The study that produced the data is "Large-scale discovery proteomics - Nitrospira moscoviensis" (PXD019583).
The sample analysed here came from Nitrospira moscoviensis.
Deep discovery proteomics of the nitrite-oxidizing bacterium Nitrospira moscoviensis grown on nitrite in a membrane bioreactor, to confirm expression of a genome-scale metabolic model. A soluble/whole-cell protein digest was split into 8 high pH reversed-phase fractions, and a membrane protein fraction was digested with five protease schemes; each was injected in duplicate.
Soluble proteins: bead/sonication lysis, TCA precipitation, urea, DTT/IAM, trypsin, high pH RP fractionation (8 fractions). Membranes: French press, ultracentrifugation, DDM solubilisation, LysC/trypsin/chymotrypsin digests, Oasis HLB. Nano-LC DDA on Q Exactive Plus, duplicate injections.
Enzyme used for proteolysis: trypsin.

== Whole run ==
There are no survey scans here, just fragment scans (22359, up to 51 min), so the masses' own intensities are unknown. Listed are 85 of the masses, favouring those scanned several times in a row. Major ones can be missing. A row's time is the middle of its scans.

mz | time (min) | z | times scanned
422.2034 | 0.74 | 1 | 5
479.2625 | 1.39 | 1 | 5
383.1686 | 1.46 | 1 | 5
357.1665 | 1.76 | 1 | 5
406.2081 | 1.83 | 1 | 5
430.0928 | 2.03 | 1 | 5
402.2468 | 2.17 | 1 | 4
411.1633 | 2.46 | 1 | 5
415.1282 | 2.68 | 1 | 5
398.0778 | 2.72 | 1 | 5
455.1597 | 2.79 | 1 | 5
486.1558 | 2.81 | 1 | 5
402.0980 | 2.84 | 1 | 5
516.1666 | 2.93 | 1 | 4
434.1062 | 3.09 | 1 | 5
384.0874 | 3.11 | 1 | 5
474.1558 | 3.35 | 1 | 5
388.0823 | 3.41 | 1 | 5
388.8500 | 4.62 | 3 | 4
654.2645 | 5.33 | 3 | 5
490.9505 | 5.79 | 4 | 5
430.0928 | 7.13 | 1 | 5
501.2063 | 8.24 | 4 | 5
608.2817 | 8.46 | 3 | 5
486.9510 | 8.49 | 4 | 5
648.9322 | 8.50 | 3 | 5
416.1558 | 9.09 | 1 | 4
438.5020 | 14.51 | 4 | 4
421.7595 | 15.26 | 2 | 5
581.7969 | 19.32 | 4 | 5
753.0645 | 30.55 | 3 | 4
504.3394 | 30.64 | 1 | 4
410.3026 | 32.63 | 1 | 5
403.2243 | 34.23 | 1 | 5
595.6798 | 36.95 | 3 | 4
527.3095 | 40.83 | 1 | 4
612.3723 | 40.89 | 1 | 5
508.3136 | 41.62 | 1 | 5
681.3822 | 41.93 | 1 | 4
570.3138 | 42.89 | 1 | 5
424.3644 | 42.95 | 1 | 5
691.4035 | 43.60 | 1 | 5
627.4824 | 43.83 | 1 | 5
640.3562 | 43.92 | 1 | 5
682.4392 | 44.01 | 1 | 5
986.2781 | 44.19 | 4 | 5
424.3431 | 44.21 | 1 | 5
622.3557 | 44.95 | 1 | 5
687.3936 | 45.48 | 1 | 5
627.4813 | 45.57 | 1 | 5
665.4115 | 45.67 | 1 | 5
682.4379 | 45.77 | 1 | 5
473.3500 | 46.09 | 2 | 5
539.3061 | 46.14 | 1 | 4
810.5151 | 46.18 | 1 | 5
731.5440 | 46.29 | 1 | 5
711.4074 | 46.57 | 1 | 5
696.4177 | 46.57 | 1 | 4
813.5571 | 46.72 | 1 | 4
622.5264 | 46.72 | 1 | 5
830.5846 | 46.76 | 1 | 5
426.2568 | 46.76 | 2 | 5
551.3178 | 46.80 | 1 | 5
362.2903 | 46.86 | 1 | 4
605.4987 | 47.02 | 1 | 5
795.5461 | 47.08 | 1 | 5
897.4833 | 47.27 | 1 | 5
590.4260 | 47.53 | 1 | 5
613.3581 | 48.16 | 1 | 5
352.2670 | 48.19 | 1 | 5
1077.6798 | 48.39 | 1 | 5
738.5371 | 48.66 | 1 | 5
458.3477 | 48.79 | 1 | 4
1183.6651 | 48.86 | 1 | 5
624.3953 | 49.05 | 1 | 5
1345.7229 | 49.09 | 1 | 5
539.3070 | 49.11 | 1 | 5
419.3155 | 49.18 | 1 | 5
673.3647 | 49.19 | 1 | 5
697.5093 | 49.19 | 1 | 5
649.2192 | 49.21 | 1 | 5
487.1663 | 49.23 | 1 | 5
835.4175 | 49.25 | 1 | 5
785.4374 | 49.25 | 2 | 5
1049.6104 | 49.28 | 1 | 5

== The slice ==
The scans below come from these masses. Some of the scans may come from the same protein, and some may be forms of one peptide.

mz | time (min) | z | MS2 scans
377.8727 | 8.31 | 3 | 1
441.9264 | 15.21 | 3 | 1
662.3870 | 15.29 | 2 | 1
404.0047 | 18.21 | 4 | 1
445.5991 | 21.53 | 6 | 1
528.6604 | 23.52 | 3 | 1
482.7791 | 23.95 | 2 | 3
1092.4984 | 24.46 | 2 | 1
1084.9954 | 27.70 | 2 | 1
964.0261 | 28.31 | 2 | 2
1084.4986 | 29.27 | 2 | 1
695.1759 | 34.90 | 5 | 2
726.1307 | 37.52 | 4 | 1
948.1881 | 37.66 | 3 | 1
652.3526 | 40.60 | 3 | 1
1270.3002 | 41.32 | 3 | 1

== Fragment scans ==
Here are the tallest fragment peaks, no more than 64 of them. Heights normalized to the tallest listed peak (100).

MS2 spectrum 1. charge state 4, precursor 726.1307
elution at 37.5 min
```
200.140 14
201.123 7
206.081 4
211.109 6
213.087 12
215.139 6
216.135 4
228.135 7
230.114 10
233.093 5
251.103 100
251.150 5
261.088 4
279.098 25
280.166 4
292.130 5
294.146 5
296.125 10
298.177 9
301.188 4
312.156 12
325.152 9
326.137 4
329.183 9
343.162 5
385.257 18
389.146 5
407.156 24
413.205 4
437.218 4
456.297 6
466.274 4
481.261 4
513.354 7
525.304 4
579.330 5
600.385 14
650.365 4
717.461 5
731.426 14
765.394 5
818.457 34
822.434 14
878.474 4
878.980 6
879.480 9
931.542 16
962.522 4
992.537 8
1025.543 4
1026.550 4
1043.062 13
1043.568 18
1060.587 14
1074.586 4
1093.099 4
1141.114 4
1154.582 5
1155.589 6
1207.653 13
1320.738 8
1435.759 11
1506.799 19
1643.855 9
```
Ion assignments: a2 at 251.103, y7 at 818.457, b2 at 279.098, b3 at 407.156, y13 at 1506.799, y3 at 385.257, y19++ iso1 at 1043.568, y8 at 931.542, y6 at 731.426, y14++ at 822.434, y5 at 600.385, y9 at 1060.587, int QV-CO at 200.140, y10 at 1207.653, y19++ at 1043.062, int DP at 213.087, int VDP at 312.156, y12 at 1435.759, int TGA at 230.114, int VTGA at 329.183, y14 at 1643.855, int PVT at 298.177, y15++ iso1 at 879.480, y11 at 1320.738, y18++ at 992.537, int VT at 201.123, y4 at 513.354, int QV at 228.135, y15++ at 878.980, b3-H2O at 389.146, int QVD at 343.162, int LH at 251.150, int YQ at 292.130, int PVTGAV at 525.304, int LHAD at 437.218, y21++ at 1141.114, int PVT-H2O at 280.166, y8++ at 466.274, int SK at 216.135, int DPVT at 413.205, b2-H2O at 261.088
Hits:
* DYQVDPVTGAVLHADLFEISMSKPIR, probability 99%
From: Large ribosomal subunit protein bL25 (rplY, A0A0K2G7Z5)

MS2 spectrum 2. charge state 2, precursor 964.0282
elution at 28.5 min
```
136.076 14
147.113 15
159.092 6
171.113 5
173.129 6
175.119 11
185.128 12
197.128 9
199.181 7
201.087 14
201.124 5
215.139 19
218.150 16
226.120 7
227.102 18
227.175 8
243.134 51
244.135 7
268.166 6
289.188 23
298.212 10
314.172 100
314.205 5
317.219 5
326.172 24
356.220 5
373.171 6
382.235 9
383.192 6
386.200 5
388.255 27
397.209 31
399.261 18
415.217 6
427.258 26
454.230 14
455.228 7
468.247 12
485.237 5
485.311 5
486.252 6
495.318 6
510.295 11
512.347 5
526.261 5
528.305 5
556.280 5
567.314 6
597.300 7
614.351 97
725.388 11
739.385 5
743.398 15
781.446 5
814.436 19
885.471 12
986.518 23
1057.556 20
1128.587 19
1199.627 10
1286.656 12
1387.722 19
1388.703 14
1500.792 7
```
Ion assignments: b3 at 314.172, y6 at 614.351, b2 at 243.134, int PEVA at 397.209, y4 at 388.255, b4 at 427.258, int PEV at 326.172, y3 at 289.188, y10 at 986.518, y11 at 1057.556, y12 at 1128.587, y8 at 814.436, y15 at 1387.722, a2 at 215.139, int EP at 227.102, a4 at 399.261, y2 at 218.150, y1 at 147.113, y7 at 743.398, int EA at 201.087, y14 at 1286.656, int AL at 185.128, y9 at 885.471, int PEVAA at 468.247, y7-H2O at 725.388, int ALL at 298.212, y13 at 1199.627, int LL at 227.175, y16 at 1500.792, b2 iso1 at 244.135, int LL-CO at 199.181, int TAAE at 373.171, y2-NH3 at 201.124, y12-NH3++ at 556.280, b8-H2O at 781.446, int VA at 171.113
Hits:
* LEALLTSAAATAAEPEVAAK, probability 99%
From: Large ribosomal subunit protein bL25 (rplY, A0A0K2G7Z5)

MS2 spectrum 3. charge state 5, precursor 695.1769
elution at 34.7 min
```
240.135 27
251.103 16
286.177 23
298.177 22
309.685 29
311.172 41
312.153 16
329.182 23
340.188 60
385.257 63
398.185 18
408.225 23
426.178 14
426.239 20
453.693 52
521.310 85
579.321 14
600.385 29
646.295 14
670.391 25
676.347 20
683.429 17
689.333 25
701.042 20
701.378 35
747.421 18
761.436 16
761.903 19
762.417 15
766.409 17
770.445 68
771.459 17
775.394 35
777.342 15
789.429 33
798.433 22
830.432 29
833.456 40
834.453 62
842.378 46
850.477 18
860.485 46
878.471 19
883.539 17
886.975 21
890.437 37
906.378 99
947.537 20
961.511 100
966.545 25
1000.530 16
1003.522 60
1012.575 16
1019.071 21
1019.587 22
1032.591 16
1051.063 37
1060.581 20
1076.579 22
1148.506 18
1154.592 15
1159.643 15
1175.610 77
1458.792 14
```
Ion assignments: b8 at 961.511, b10 at 1175.610, y3 at 385.257, y7 at 834.453, b7 at 833.456, y19++ at 1051.063, y19+++ iso1 at 701.378, y14++ at 830.432, y5 at 600.385, b6 at 670.391, int VTGA at 329.182, b3 at 286.177, b7-H2O++ at 408.225, y9 at 1076.579, int PVT at 298.177, y14-CH4SO++ at 798.433, y15++ at 886.975, int PVTGA at 426.239, b9 at 1060.581, y19+++ at 701.042, y8 at 947.537, y13++ at 761.903, y6 at 747.421, y8-CH4SO at 883.539, a9 at 1032.591, y9-CH4SO at 1012.575, y18++ at 1000.530, y10-CH4SO at 1159.643, y13-CH4SO at 1458.792
Hits:
* TALLRDYQVDPVTGAVLHADLFEISM(ox)SKPIR, probability 99%
From: Large ribosomal subunit protein bL25 (rplY, A0A0K2G7Z5)

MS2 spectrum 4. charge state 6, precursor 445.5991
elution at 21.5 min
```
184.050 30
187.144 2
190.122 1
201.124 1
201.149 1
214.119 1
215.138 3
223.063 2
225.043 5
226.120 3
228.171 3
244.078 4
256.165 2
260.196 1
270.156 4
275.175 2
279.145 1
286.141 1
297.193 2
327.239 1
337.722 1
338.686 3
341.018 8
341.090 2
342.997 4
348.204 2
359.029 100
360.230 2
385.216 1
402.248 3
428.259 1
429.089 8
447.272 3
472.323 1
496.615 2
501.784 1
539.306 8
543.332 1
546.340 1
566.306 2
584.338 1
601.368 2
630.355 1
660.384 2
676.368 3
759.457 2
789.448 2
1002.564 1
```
Ion assignments: y25^6 at 429.089, y4 at 539.306, y4++ at 270.156, y5 at 676.368, b2 at 228.171, y3 at 402.248, y5++ at 338.686, y10++ at 566.306, y6 at 789.448, y9++ at 501.784, y9 at 1002.564, b3 at 327.239, y11++ at 630.355, b6++ at 337.722, y3-NH3 at 385.216
Hits:
* VKVPIHVVGGVPAGVKEGGVLHHNLR, probability 90%
From: Large ribosomal subunit protein bL25 (rplY, A0A0K2G7Z5)

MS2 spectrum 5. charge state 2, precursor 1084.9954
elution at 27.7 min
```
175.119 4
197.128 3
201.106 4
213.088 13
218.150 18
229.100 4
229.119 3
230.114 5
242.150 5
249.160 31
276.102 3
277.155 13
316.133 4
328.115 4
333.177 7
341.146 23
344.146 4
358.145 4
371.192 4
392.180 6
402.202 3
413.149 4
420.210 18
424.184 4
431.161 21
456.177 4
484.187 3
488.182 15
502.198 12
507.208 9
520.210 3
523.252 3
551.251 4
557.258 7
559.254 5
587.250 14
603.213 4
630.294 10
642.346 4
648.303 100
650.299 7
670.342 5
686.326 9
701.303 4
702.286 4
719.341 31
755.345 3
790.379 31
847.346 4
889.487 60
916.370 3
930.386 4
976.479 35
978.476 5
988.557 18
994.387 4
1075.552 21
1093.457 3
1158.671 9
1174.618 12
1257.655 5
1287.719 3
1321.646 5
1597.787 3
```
Ion assignments: y6 at 648.303, y10 at 976.479, a2 at 249.160, y7 at 719.341, y8 at 790.379, int PDQ at 341.146, int PMSD at 431.161, y11 at 1075.552, y4 at 420.210, y2 at 218.150, int PDQM(ox) at 488.182, int PDQM(ox)V at 587.250, b2 at 277.155, int DP at 213.088, int PMSDA at 502.198, y12 at 1174.618, y6-H2O at 630.294, b4 at 507.208, y3 at 333.177, b3 at 392.180, y13-CH4SO at 1257.655, y13 at 1321.646, int VAA at 242.150, int DPDQ at 456.177, y5 at 551.251, int PMS at 316.133, b8 at 994.387, int LDD at 344.146, b8-CH4SO at 930.386, int PM-CO at 201.106, b7 at 847.346, int DDP at 328.115, int PM at 229.100, y16-CH4SO at 1597.787, int LD at 229.119, b9 at 1093.457, int QM(ox) at 276.102, y4-H2O at 402.202
Hits:
* YLDDPDQM(ox)VVSVAAPMSDAK selected as M+1, probability 90%
From: Large ribosomal subunit protein bL25 (rplY, A0A0K2G7Z5)

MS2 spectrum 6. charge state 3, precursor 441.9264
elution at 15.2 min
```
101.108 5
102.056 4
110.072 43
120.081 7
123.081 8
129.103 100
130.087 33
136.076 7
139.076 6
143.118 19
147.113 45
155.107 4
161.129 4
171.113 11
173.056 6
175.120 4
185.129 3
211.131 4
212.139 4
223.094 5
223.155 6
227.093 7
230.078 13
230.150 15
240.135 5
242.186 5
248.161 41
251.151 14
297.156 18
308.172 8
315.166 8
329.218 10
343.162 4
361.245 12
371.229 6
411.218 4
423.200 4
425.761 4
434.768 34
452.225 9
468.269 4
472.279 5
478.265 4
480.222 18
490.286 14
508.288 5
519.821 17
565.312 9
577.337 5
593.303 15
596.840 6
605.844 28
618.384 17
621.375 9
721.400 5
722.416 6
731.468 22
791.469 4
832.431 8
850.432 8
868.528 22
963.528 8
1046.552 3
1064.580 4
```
Ion assignments: y1-H2O at 129.103, y1 at 147.113, H immonium at 110.072, y2 at 248.161, y7++ at 434.768, y1-NH3 at 130.087, y11++ at 605.844, y6 at 731.468, y7 at 868.528, a2 at 143.118, b6++ at 297.156, y9++ at 519.821, y5 at 618.384, b6 at 593.303, y2-H2O at 230.150, y4 at 490.286, int IH at 251.151, int GDG at 230.078, y3 at 361.245, b2 at 171.113, a6 at 565.312, b9 at 963.528, int GIH at 308.172, a4 at 315.166, y11-H2O++ at 596.840, int IH-CO at 223.155, int GD at 173.056, int LKE at 371.229, y10++ at 577.337, int LK at 242.186, int HLKE at 508.288, K immonium at 101.108, y4-H2O at 472.279, b4 at 343.162, int DGIH at 423.200, y7-H2O++ at 425.761, E immonium at 102.056
Hits:
* IGDGIHLKEITK, probability 99%
From: Large ribosomal subunit protein bL25 (rplY, A0A0K2G7Z5)

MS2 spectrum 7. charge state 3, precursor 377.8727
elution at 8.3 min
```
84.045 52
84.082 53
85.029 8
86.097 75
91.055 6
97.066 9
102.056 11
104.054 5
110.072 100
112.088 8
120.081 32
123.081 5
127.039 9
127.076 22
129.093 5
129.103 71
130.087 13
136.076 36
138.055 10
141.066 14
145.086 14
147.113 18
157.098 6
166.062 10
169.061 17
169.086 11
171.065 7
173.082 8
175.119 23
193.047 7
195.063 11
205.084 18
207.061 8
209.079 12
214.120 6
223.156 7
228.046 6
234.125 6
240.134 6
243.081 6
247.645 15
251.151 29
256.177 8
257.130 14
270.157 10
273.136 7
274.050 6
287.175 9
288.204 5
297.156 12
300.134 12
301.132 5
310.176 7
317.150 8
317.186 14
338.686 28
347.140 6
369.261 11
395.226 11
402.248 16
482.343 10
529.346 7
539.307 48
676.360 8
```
Compared with scan 4, the neutral mass is about 1536.95 Da lighter. Shared peaks include scan 4's y3, y4, y4++, y5 and y5++.
Ion assignments: H immonium at 110.072, L/I immonium at 86.097, E-H2O immonium at 84.045, y4 at 539.307, y5++ at 338.686, y1 at 175.119, b2-H2O at 169.061, y3 at 402.248, b6++ at 297.156, y6++ at 395.226, a1 at 102.056, y4++ at 270.157, y5 at 676.360, R-NH3 immonium at 112.088, int GGV at 214.120, y2 at 288.204
Hits:
* EGGVLHHNLR, probability 99%
From: Large ribosomal subunit protein bL25 (rplY, A0A0K2G7Z5)

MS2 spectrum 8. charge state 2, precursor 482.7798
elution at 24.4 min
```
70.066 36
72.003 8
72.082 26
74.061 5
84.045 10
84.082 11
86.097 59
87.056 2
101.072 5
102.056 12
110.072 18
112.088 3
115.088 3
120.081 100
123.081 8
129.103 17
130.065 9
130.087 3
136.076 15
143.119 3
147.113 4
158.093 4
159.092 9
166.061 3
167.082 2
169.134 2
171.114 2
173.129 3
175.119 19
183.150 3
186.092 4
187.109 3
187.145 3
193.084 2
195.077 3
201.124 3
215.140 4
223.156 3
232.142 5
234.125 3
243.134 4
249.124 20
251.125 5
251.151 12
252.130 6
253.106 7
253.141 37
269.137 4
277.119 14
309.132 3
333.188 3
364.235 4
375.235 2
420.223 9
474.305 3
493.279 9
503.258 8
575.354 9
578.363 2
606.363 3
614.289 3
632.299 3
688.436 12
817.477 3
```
Ion assignments: F immonium at 120.081, L/I immonium at 86.097, V immonium at 72.082, a2 at 249.124, y1 at 175.119, b2 at 277.119, E immonium at 102.056, y6 at 688.436, E-H2O immonium at 84.045, y5 at 575.354, T immonium at 74.061, int LT at 215.140, int EL at 243.134, y1-NH3 at 158.093, R-NH3 immonium at 112.088, int TV-CO at 173.129, y4 at 474.305, int TV at 201.124, int LT-CO at 187.145, y7 at 817.477, y3 at 375.235
Hits:
* FELTVTVR, probability 99%
From: Large ribosomal subunit protein bL25 (rplY, A0A0K2G7Z5)
Likely also present: LHLELFEM(ox)STGR, 3+, precursor 483.58. Ions: y2 at 232.142, b2 at 251.151, y3 at 333.188, b3 at 364.235, y4 at 420.223, b4 at 493.279, b5 at 606.363

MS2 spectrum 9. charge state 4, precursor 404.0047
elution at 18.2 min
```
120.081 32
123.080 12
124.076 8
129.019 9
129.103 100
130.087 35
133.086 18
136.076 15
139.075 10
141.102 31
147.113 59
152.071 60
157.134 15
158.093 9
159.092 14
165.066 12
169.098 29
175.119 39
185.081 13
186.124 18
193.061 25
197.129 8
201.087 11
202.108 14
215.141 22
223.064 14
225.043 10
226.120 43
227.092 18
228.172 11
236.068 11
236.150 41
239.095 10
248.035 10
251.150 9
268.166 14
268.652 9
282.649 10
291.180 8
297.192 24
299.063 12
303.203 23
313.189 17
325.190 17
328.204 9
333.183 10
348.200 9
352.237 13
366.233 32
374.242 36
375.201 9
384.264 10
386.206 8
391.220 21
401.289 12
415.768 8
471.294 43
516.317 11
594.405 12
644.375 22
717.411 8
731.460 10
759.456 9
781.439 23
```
Ion assignments: a1 at 129.103, y1 at 147.113, int PAG at 226.120, y5 at 471.294, y5++ at 236.150, y4 at 374.242, y1-NH3 at 130.087, b6++ at 366.233, y3 at 303.203, int VVGG at 313.189, int GVPA at 325.190, b2-NH3 at 268.166, b5 at 594.405, y2-H2O at 228.172, b6 at 731.460, b3 at 384.264, b7++ at 415.768
Hits:
* (cam)-VKVPIHVVGGVPAGVK, probability 55%
* VK(cam)VPIHVVGGVPAGVK, probability 15%
Localization is not certain.
From: Large ribosomal subunit protein bL25 (rplY, A0A0K2G7Z5), if the peptide is right

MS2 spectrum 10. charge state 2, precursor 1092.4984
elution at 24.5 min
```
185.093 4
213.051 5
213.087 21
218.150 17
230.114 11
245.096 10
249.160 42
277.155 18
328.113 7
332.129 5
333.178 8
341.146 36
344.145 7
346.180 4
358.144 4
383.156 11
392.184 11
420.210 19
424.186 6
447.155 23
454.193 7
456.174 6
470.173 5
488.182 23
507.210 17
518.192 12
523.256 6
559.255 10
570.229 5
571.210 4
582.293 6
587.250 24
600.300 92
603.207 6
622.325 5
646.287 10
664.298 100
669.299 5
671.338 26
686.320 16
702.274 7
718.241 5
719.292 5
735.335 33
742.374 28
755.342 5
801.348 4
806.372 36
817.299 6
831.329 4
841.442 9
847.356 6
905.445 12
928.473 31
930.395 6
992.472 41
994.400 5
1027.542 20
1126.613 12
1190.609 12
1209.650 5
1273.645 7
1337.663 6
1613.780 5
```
Ion assignments: y6 at 664.298, y6-CH4SO at 600.300, a2 at 249.160, y10 at 992.472, y8 at 806.372, int PDQ at 341.146, y7 at 735.335, y10-CH4SO at 928.473, y8-CH4SO at 742.374, y7-CH4SO at 671.338, int PDQM(ox)V at 587.250, int PM(ox)SD at 447.155, int PDQM(ox) at 488.182, int DP at 213.087, y11-CH4SO at 1027.542, y4 at 420.210, b2 at 277.155, b4 at 507.210, y2 at 218.150, int PDQM(ox)VV at 686.320, y9 at 905.445, y12-CH4SO at 1126.613, int PM(ox)SDA at 518.192, y12 at 1190.609, b3 at 392.184, int PM(ox) at 245.096, y6-H2O at 646.287, y9-CH4SO at 841.442, y3 at 333.178, y13-CH4SO at 1273.645, int LDD at 344.145, int DDP at 328.113, b7 at 847.356, int DPDQ at 456.174, int PM(ox)S at 332.129, b6 at 719.292, y16-CH4SO at 1613.780, int DP-CO at 185.093, int M(ox)VV at 346.180
Hits:
* YLDDPDQM(ox)VVSVAAPM(ox)SDAK, probability 99%
From: Large ribosomal subunit protein bL25 (rplY, A0A0K2G7Z5)

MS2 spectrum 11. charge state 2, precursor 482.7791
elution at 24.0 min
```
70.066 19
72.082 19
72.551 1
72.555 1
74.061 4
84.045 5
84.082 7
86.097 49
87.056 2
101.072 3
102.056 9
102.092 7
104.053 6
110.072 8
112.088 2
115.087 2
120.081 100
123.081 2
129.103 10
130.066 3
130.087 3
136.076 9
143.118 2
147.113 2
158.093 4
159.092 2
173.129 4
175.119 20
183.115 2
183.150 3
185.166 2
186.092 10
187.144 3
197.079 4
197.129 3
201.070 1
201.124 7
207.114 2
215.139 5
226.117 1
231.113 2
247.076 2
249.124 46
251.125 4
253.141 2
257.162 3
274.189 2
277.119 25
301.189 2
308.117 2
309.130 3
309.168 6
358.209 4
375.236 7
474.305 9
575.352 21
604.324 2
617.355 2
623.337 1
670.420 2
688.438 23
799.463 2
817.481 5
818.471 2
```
The same precursor as scan 8 and at about the same time. The peaks in common include that scan's b2, y1, y3, y4, y5, y6 and y7.
Ion assignments: F immonium at 120.081, L/I immonium at 86.097, a2 at 249.124, b2 at 277.119, y6 at 688.438, y5 at 575.352, y1 at 175.119, V immonium at 72.082, y4 at 474.305, E immonium at 102.056, y3 at 375.236, int TV at 201.124, int LT at 215.139, y7 at 817.481, E-H2O immonium at 84.045, y3-NH3 at 358.209, T immonium at 74.061, int TV-CO at 173.129, y1-NH3 at 158.093, int LT-CO at 187.144, int LT-H2O at 197.129, y2-NH3 at 257.162, R-NH3 immonium at 112.088, y2 at 274.189, y7-H2O at 799.463, int TV-H2O at 183.115, y6-H2O at 670.420
Hits:
* FELTVTVR, probability 99%
From: Large ribosomal subunit protein bL25 (rplY, A0A0K2G7Z5)

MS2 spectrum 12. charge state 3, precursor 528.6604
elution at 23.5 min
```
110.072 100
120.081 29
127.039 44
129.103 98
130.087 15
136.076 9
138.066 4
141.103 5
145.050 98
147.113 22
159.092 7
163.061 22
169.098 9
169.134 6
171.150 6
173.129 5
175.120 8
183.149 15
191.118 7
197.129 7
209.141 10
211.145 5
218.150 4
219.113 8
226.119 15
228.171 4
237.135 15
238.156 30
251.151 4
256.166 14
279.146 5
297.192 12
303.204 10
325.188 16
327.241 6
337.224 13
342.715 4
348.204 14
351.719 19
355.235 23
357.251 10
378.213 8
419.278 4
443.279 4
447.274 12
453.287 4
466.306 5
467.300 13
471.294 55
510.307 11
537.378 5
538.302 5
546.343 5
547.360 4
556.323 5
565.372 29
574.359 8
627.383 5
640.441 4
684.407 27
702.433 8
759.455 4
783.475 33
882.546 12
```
Ion assignments: H immonium at 110.072, y1-H2O at 129.103, y5 at 471.294, y9 at 783.475, b2-H2O at 238.156, b5 at 565.372, y8 at 684.407, b3 at 355.235, y1 at 147.113, b6++ at 351.719, int GVPA at 325.188, int PAG at 226.119, y1-NH3 at 130.087, int PI-CO at 183.149, int HV at 237.135, int PIH at 348.204, b2 at 256.166, b3-H2O at 337.224, int VPIH at 447.274, y10 at 882.546, y11++ at 510.307, y3 at 303.204, int HV-CO at 209.141, int PA at 169.098, b6 at 702.433, int VP at 197.129, a3 at 327.241, int VP-CO at 169.134, int PA-CO at 141.103, int PI at 211.145, a5 at 537.378, y7 at 627.383, int PIHVV at 546.343, b5-H2O at 547.360, b6-H2O++ at 342.715, a2 at 228.171, int IH at 251.151
Hits:
* (fo)-VKVPIHVVGGVPAGVK, probability 80%
From: Large ribosomal subunit protein bL25 (rplY, A0A0K2G7Z5), if the peptide is right

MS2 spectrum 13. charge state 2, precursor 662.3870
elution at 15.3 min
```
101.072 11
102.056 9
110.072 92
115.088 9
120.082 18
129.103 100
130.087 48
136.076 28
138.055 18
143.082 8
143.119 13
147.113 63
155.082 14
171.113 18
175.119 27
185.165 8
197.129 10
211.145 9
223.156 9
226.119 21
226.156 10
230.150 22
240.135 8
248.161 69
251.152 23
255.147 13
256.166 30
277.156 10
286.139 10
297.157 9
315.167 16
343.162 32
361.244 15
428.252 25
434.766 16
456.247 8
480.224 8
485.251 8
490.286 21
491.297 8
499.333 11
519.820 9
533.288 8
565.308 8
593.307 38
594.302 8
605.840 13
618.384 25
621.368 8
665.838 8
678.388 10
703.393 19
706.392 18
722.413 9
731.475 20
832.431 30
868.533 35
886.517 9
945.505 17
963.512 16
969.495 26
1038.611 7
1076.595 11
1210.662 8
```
Same neutral mass as scan 6, at another charge and at about the same time. Recurring here: scan 6's y3, y4, y5, y6, y7, y7++, y9++ and y11++.
Ion assignments: y1-H2O at 129.103, H immonium at 110.072, y2 at 248.161, y1 at 147.113, y1-NH3 at 130.087, b6 at 593.307, y7 at 868.533, b4 at 343.162, y5 at 618.384, a5 at 428.252, int IH at 251.152, y2-H2O at 230.150, y4 at 490.286, y6 at 731.475, b7 at 706.392, b2 at 171.113, b9-H2O at 945.505, y7++ at 434.766, a4 at 315.167, y3 at 361.244, y11++ at 605.840, a2 at 143.119, b3 at 286.139, b6++ at 297.157, y9++ at 519.820, E immonium at 102.056, int IH-CO at 223.156, a6 at 565.308, b5 at 456.247
Hits:
* IGDGIHLKEITK, probability 99%
From: Large ribosomal subunit protein bL25 (rplY, A0A0K2G7Z5)
Likely also present: AALVHEAVVMQR, 2+, precursor 662.36. Ions: b2 at 143.082, y1 at 175.119, b3 at 256.166, y4 at 533.288, y6 at 703.393, y7 at 832.431, y8 at 969.495

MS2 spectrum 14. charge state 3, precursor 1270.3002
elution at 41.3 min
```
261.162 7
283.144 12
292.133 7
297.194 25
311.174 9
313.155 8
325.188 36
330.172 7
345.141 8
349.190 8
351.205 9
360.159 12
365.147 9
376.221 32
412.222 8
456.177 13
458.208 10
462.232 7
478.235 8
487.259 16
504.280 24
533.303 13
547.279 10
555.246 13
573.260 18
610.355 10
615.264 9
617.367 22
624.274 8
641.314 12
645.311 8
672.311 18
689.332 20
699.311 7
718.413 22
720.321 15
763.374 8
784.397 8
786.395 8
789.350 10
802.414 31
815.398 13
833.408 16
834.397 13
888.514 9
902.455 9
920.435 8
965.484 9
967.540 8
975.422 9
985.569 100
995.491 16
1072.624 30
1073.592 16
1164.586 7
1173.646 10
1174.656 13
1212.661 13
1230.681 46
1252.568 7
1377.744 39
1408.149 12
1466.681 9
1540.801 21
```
Ion assignments: no ion series assigned
Hits: none found

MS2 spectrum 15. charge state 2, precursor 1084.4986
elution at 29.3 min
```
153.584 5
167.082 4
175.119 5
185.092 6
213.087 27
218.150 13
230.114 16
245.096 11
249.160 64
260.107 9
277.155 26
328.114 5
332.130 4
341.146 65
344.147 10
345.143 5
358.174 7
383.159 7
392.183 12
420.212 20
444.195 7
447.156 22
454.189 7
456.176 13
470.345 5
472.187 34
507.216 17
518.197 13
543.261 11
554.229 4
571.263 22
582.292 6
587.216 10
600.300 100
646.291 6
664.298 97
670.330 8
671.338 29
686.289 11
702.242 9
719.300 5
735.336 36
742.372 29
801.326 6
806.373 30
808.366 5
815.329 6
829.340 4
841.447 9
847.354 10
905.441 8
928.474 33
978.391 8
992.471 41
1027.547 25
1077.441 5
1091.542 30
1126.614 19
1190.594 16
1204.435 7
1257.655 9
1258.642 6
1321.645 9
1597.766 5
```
Against scan 10, the neutral mass is about 16.00 Da lighter. Recurring here: scan 10's y2, y4, y6, y7, y8, y9, y10 and y12.
Ion assignments: y6-CH4SO at 600.300, y6 at 664.298, int PDQ at 341.146, a2 at 249.160, y10 at 992.471, y7 at 735.336, int PDQM at 472.187, y10-CH4SO at 928.474, y11 at 1091.542, y8 at 806.373, y7-CH4SO at 671.338, y8-CH4SO at 742.372, int DP at 213.087, b2 at 277.155, y11-CH4SO at 1027.547, int PM(ox)SD at 447.156, y4 at 420.212, y12-CH4SO at 1126.614, b4 at 507.216, y12 at 1190.594, y2 at 218.150, int DPDQ at 456.176, b3 at 392.183, int PM(ox) at 245.096, b7 at 847.354, int LDD at 344.147, y9-CH4SO at 841.447, y13 at 1321.645, int QM at 260.107, y13-CH4SO at 1257.655, y9 at 905.441, b8 at 978.391, y6-H2O at 646.291, int DP-CO at 185.092, b9 at 1077.441, int DDP at 328.114, b6 at 719.300, b7-H2O at 829.340, int PM(ox)S at 332.130
Hits:
* YLDDPDQMVVSVAAPM(ox)SDAK, probability 99%
From: Large ribosomal subunit protein bL25 (rplY, A0A0K2G7Z5)

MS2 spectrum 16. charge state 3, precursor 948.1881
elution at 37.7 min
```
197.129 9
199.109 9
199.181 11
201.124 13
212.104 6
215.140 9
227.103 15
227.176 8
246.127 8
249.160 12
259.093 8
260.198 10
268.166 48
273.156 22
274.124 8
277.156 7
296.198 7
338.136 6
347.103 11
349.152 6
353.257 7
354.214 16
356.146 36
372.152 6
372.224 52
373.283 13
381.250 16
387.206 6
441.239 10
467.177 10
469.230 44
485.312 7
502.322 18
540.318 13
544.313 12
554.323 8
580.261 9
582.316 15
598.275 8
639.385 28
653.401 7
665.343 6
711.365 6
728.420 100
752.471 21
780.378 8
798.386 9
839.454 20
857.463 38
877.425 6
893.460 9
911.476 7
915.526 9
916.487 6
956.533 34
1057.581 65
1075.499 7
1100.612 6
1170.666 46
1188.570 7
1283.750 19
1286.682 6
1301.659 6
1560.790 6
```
Ion assignments: y6 at 728.420, y9 at 1057.581, b4 at 372.224, int VPA at 268.166, y10 at 1170.666, int PEEL at 469.230, y7 at 857.463, int EPE at 356.146, y8 at 956.533, b7 at 639.385, b3 at 273.156, b8 at 752.471, y7-H2O at 839.454, y11 at 1283.750, y4 at 502.322, int PAVL at 381.250, b4-H2O at 354.214, int EP at 227.103, int PEELI at 582.316, y3 at 373.283, b6 at 540.318, int TV at 201.124, int PAVLY at 544.313, int LY-CO at 249.160, int GEC(cam) at 347.103, int LL-CO at 199.181, y2 at 260.198, int VP at 197.129, int LT at 215.140, int EP-CO at 199.109, b9 at 915.526, int EE at 259.093, int LL at 227.176, int C(cam)L-CO at 246.127, int C(cam)L at 274.124, int LY at 277.156, int C(cam)LL at 387.206, int YGQ at 349.152, b13 at 1286.682, int GQGE at 372.152, b11 at 1100.612, int EPE-H2O at 338.136
Hits:
* SGKVPAVLYGQGEC(cam)LLLTVEPEELIK, probability 99%
From: Large ribosomal subunit protein bL25 (rplY, A0A0K2G7Z5)

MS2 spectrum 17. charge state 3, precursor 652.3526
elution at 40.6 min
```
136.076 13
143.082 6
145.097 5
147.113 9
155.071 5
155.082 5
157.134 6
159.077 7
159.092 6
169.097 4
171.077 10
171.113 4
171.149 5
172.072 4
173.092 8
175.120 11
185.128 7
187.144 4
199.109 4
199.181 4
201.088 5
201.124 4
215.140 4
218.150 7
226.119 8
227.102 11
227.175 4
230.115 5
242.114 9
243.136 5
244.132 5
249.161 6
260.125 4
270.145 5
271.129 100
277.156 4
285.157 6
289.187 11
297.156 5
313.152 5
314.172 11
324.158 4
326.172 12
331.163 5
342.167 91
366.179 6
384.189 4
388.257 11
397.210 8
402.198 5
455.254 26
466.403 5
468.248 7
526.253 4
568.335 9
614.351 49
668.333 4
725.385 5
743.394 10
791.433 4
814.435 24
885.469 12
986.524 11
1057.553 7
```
Against scan 2, the neutral mass is about 27.99 Da heavier. The peaks in common include scan 2's y3, y4, y6, y7, y8, y9, y10 and y11. Moved by the same mass: scan 2's b2 to 271.129, b3 to 342.167, b4 to 455.254.
Ion assignments: b2 at 271.129, b3 at 342.167, y6 at 614.351, b4 at 455.254, y8 at 814.435, y9 at 885.469, int PEV at 326.172, y3 at 289.187, int EP at 227.102, y10 at 986.524, y4 at 388.257, a3 at 314.172, y7 at 743.394, int TSA-H2O at 242.114, b5 at 568.335, y1 at 147.113, int AAT-H2O at 226.119, int PEVA at 397.210, int AT at 173.092, int AL at 185.128, int PEVAA at 468.248, int SA at 159.077, y2 at 218.150, y11 at 1057.553, int AL-CO at 157.134, int AA at 143.082, int AAT at 244.132, int SAA at 230.115, int AT-H2O at 155.082, y7-H2O at 725.385, int EA at 201.088, y3++ at 145.097, a2 at 243.136, int TSAA at 331.163, int LT at 215.140, int LL-CO at 199.181, int LT-CO at 187.144, int VA at 171.113, int EP-CO at 199.109, b3-H2O at 324.158, int TSA at 260.125, y2-NH3 at 201.124, int LL at 227.175
Hits:
* (fo)-LEALLTSAAATAAEPEVAAK, probability 90%
From: Large ribosomal subunit protein bL25 (rplY, A0A0K2G7Z5)

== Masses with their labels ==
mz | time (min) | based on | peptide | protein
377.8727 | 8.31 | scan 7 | EGGVLHHNLR | rplY
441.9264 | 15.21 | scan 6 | IGDGIHLKEITK | rplY
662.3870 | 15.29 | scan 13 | IGDGIHLKEITK | rplY
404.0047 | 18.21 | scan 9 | (cam)-VKVPIHVVGGVPAGVK (uncertain) | rplY, if the peptide is right
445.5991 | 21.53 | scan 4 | VKVPIHVVGGVPAGVKEGGVLHHNLR | rplY
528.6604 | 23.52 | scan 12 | (fo)-VKVPIHVVGGVPAGVK (uncertain) | rplY, if the peptide is right
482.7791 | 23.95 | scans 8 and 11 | FELTVTVR | rplY
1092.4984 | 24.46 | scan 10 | YLDDPDQM(ox)VVSVAAPM(ox)SDAK | rplY
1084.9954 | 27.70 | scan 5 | YLDDPDQM(ox)VVSVAAPMSDAK selected as M+1 | rplY
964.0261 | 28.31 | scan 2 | LEALLTSAAATAAEPEVAAK | rplY
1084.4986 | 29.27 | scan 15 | YLDDPDQMVVSVAAPM(ox)SDAK | rplY
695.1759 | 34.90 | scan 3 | TALLRDYQVDPVTGAVLHADLFEISM(ox)SKPIR | rplY
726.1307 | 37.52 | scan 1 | DYQVDPVTGAVLHADLFEISMSKPIR | rplY
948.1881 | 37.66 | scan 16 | SGKVPAVLYGQGEC(cam)LLLTVEPEELIK | rplY
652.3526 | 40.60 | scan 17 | (fo)-LEALLTSAAATAAEPEVAAK | rplY
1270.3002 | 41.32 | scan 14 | unknown | -

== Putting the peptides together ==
- Scans 1, 2, 3, 4, 5, 6, 7, 8, 10, 11, 13, 15, 16 and 17: 9 peptides of Large ribosomal subunit protein bL25 (rplY, A0A0K2G7Z5). These scans cover residues 3-10, 24-49, 75-131, 155-166 and 172-211 of its 260 residues. Scans 9 and 12 may belong here too.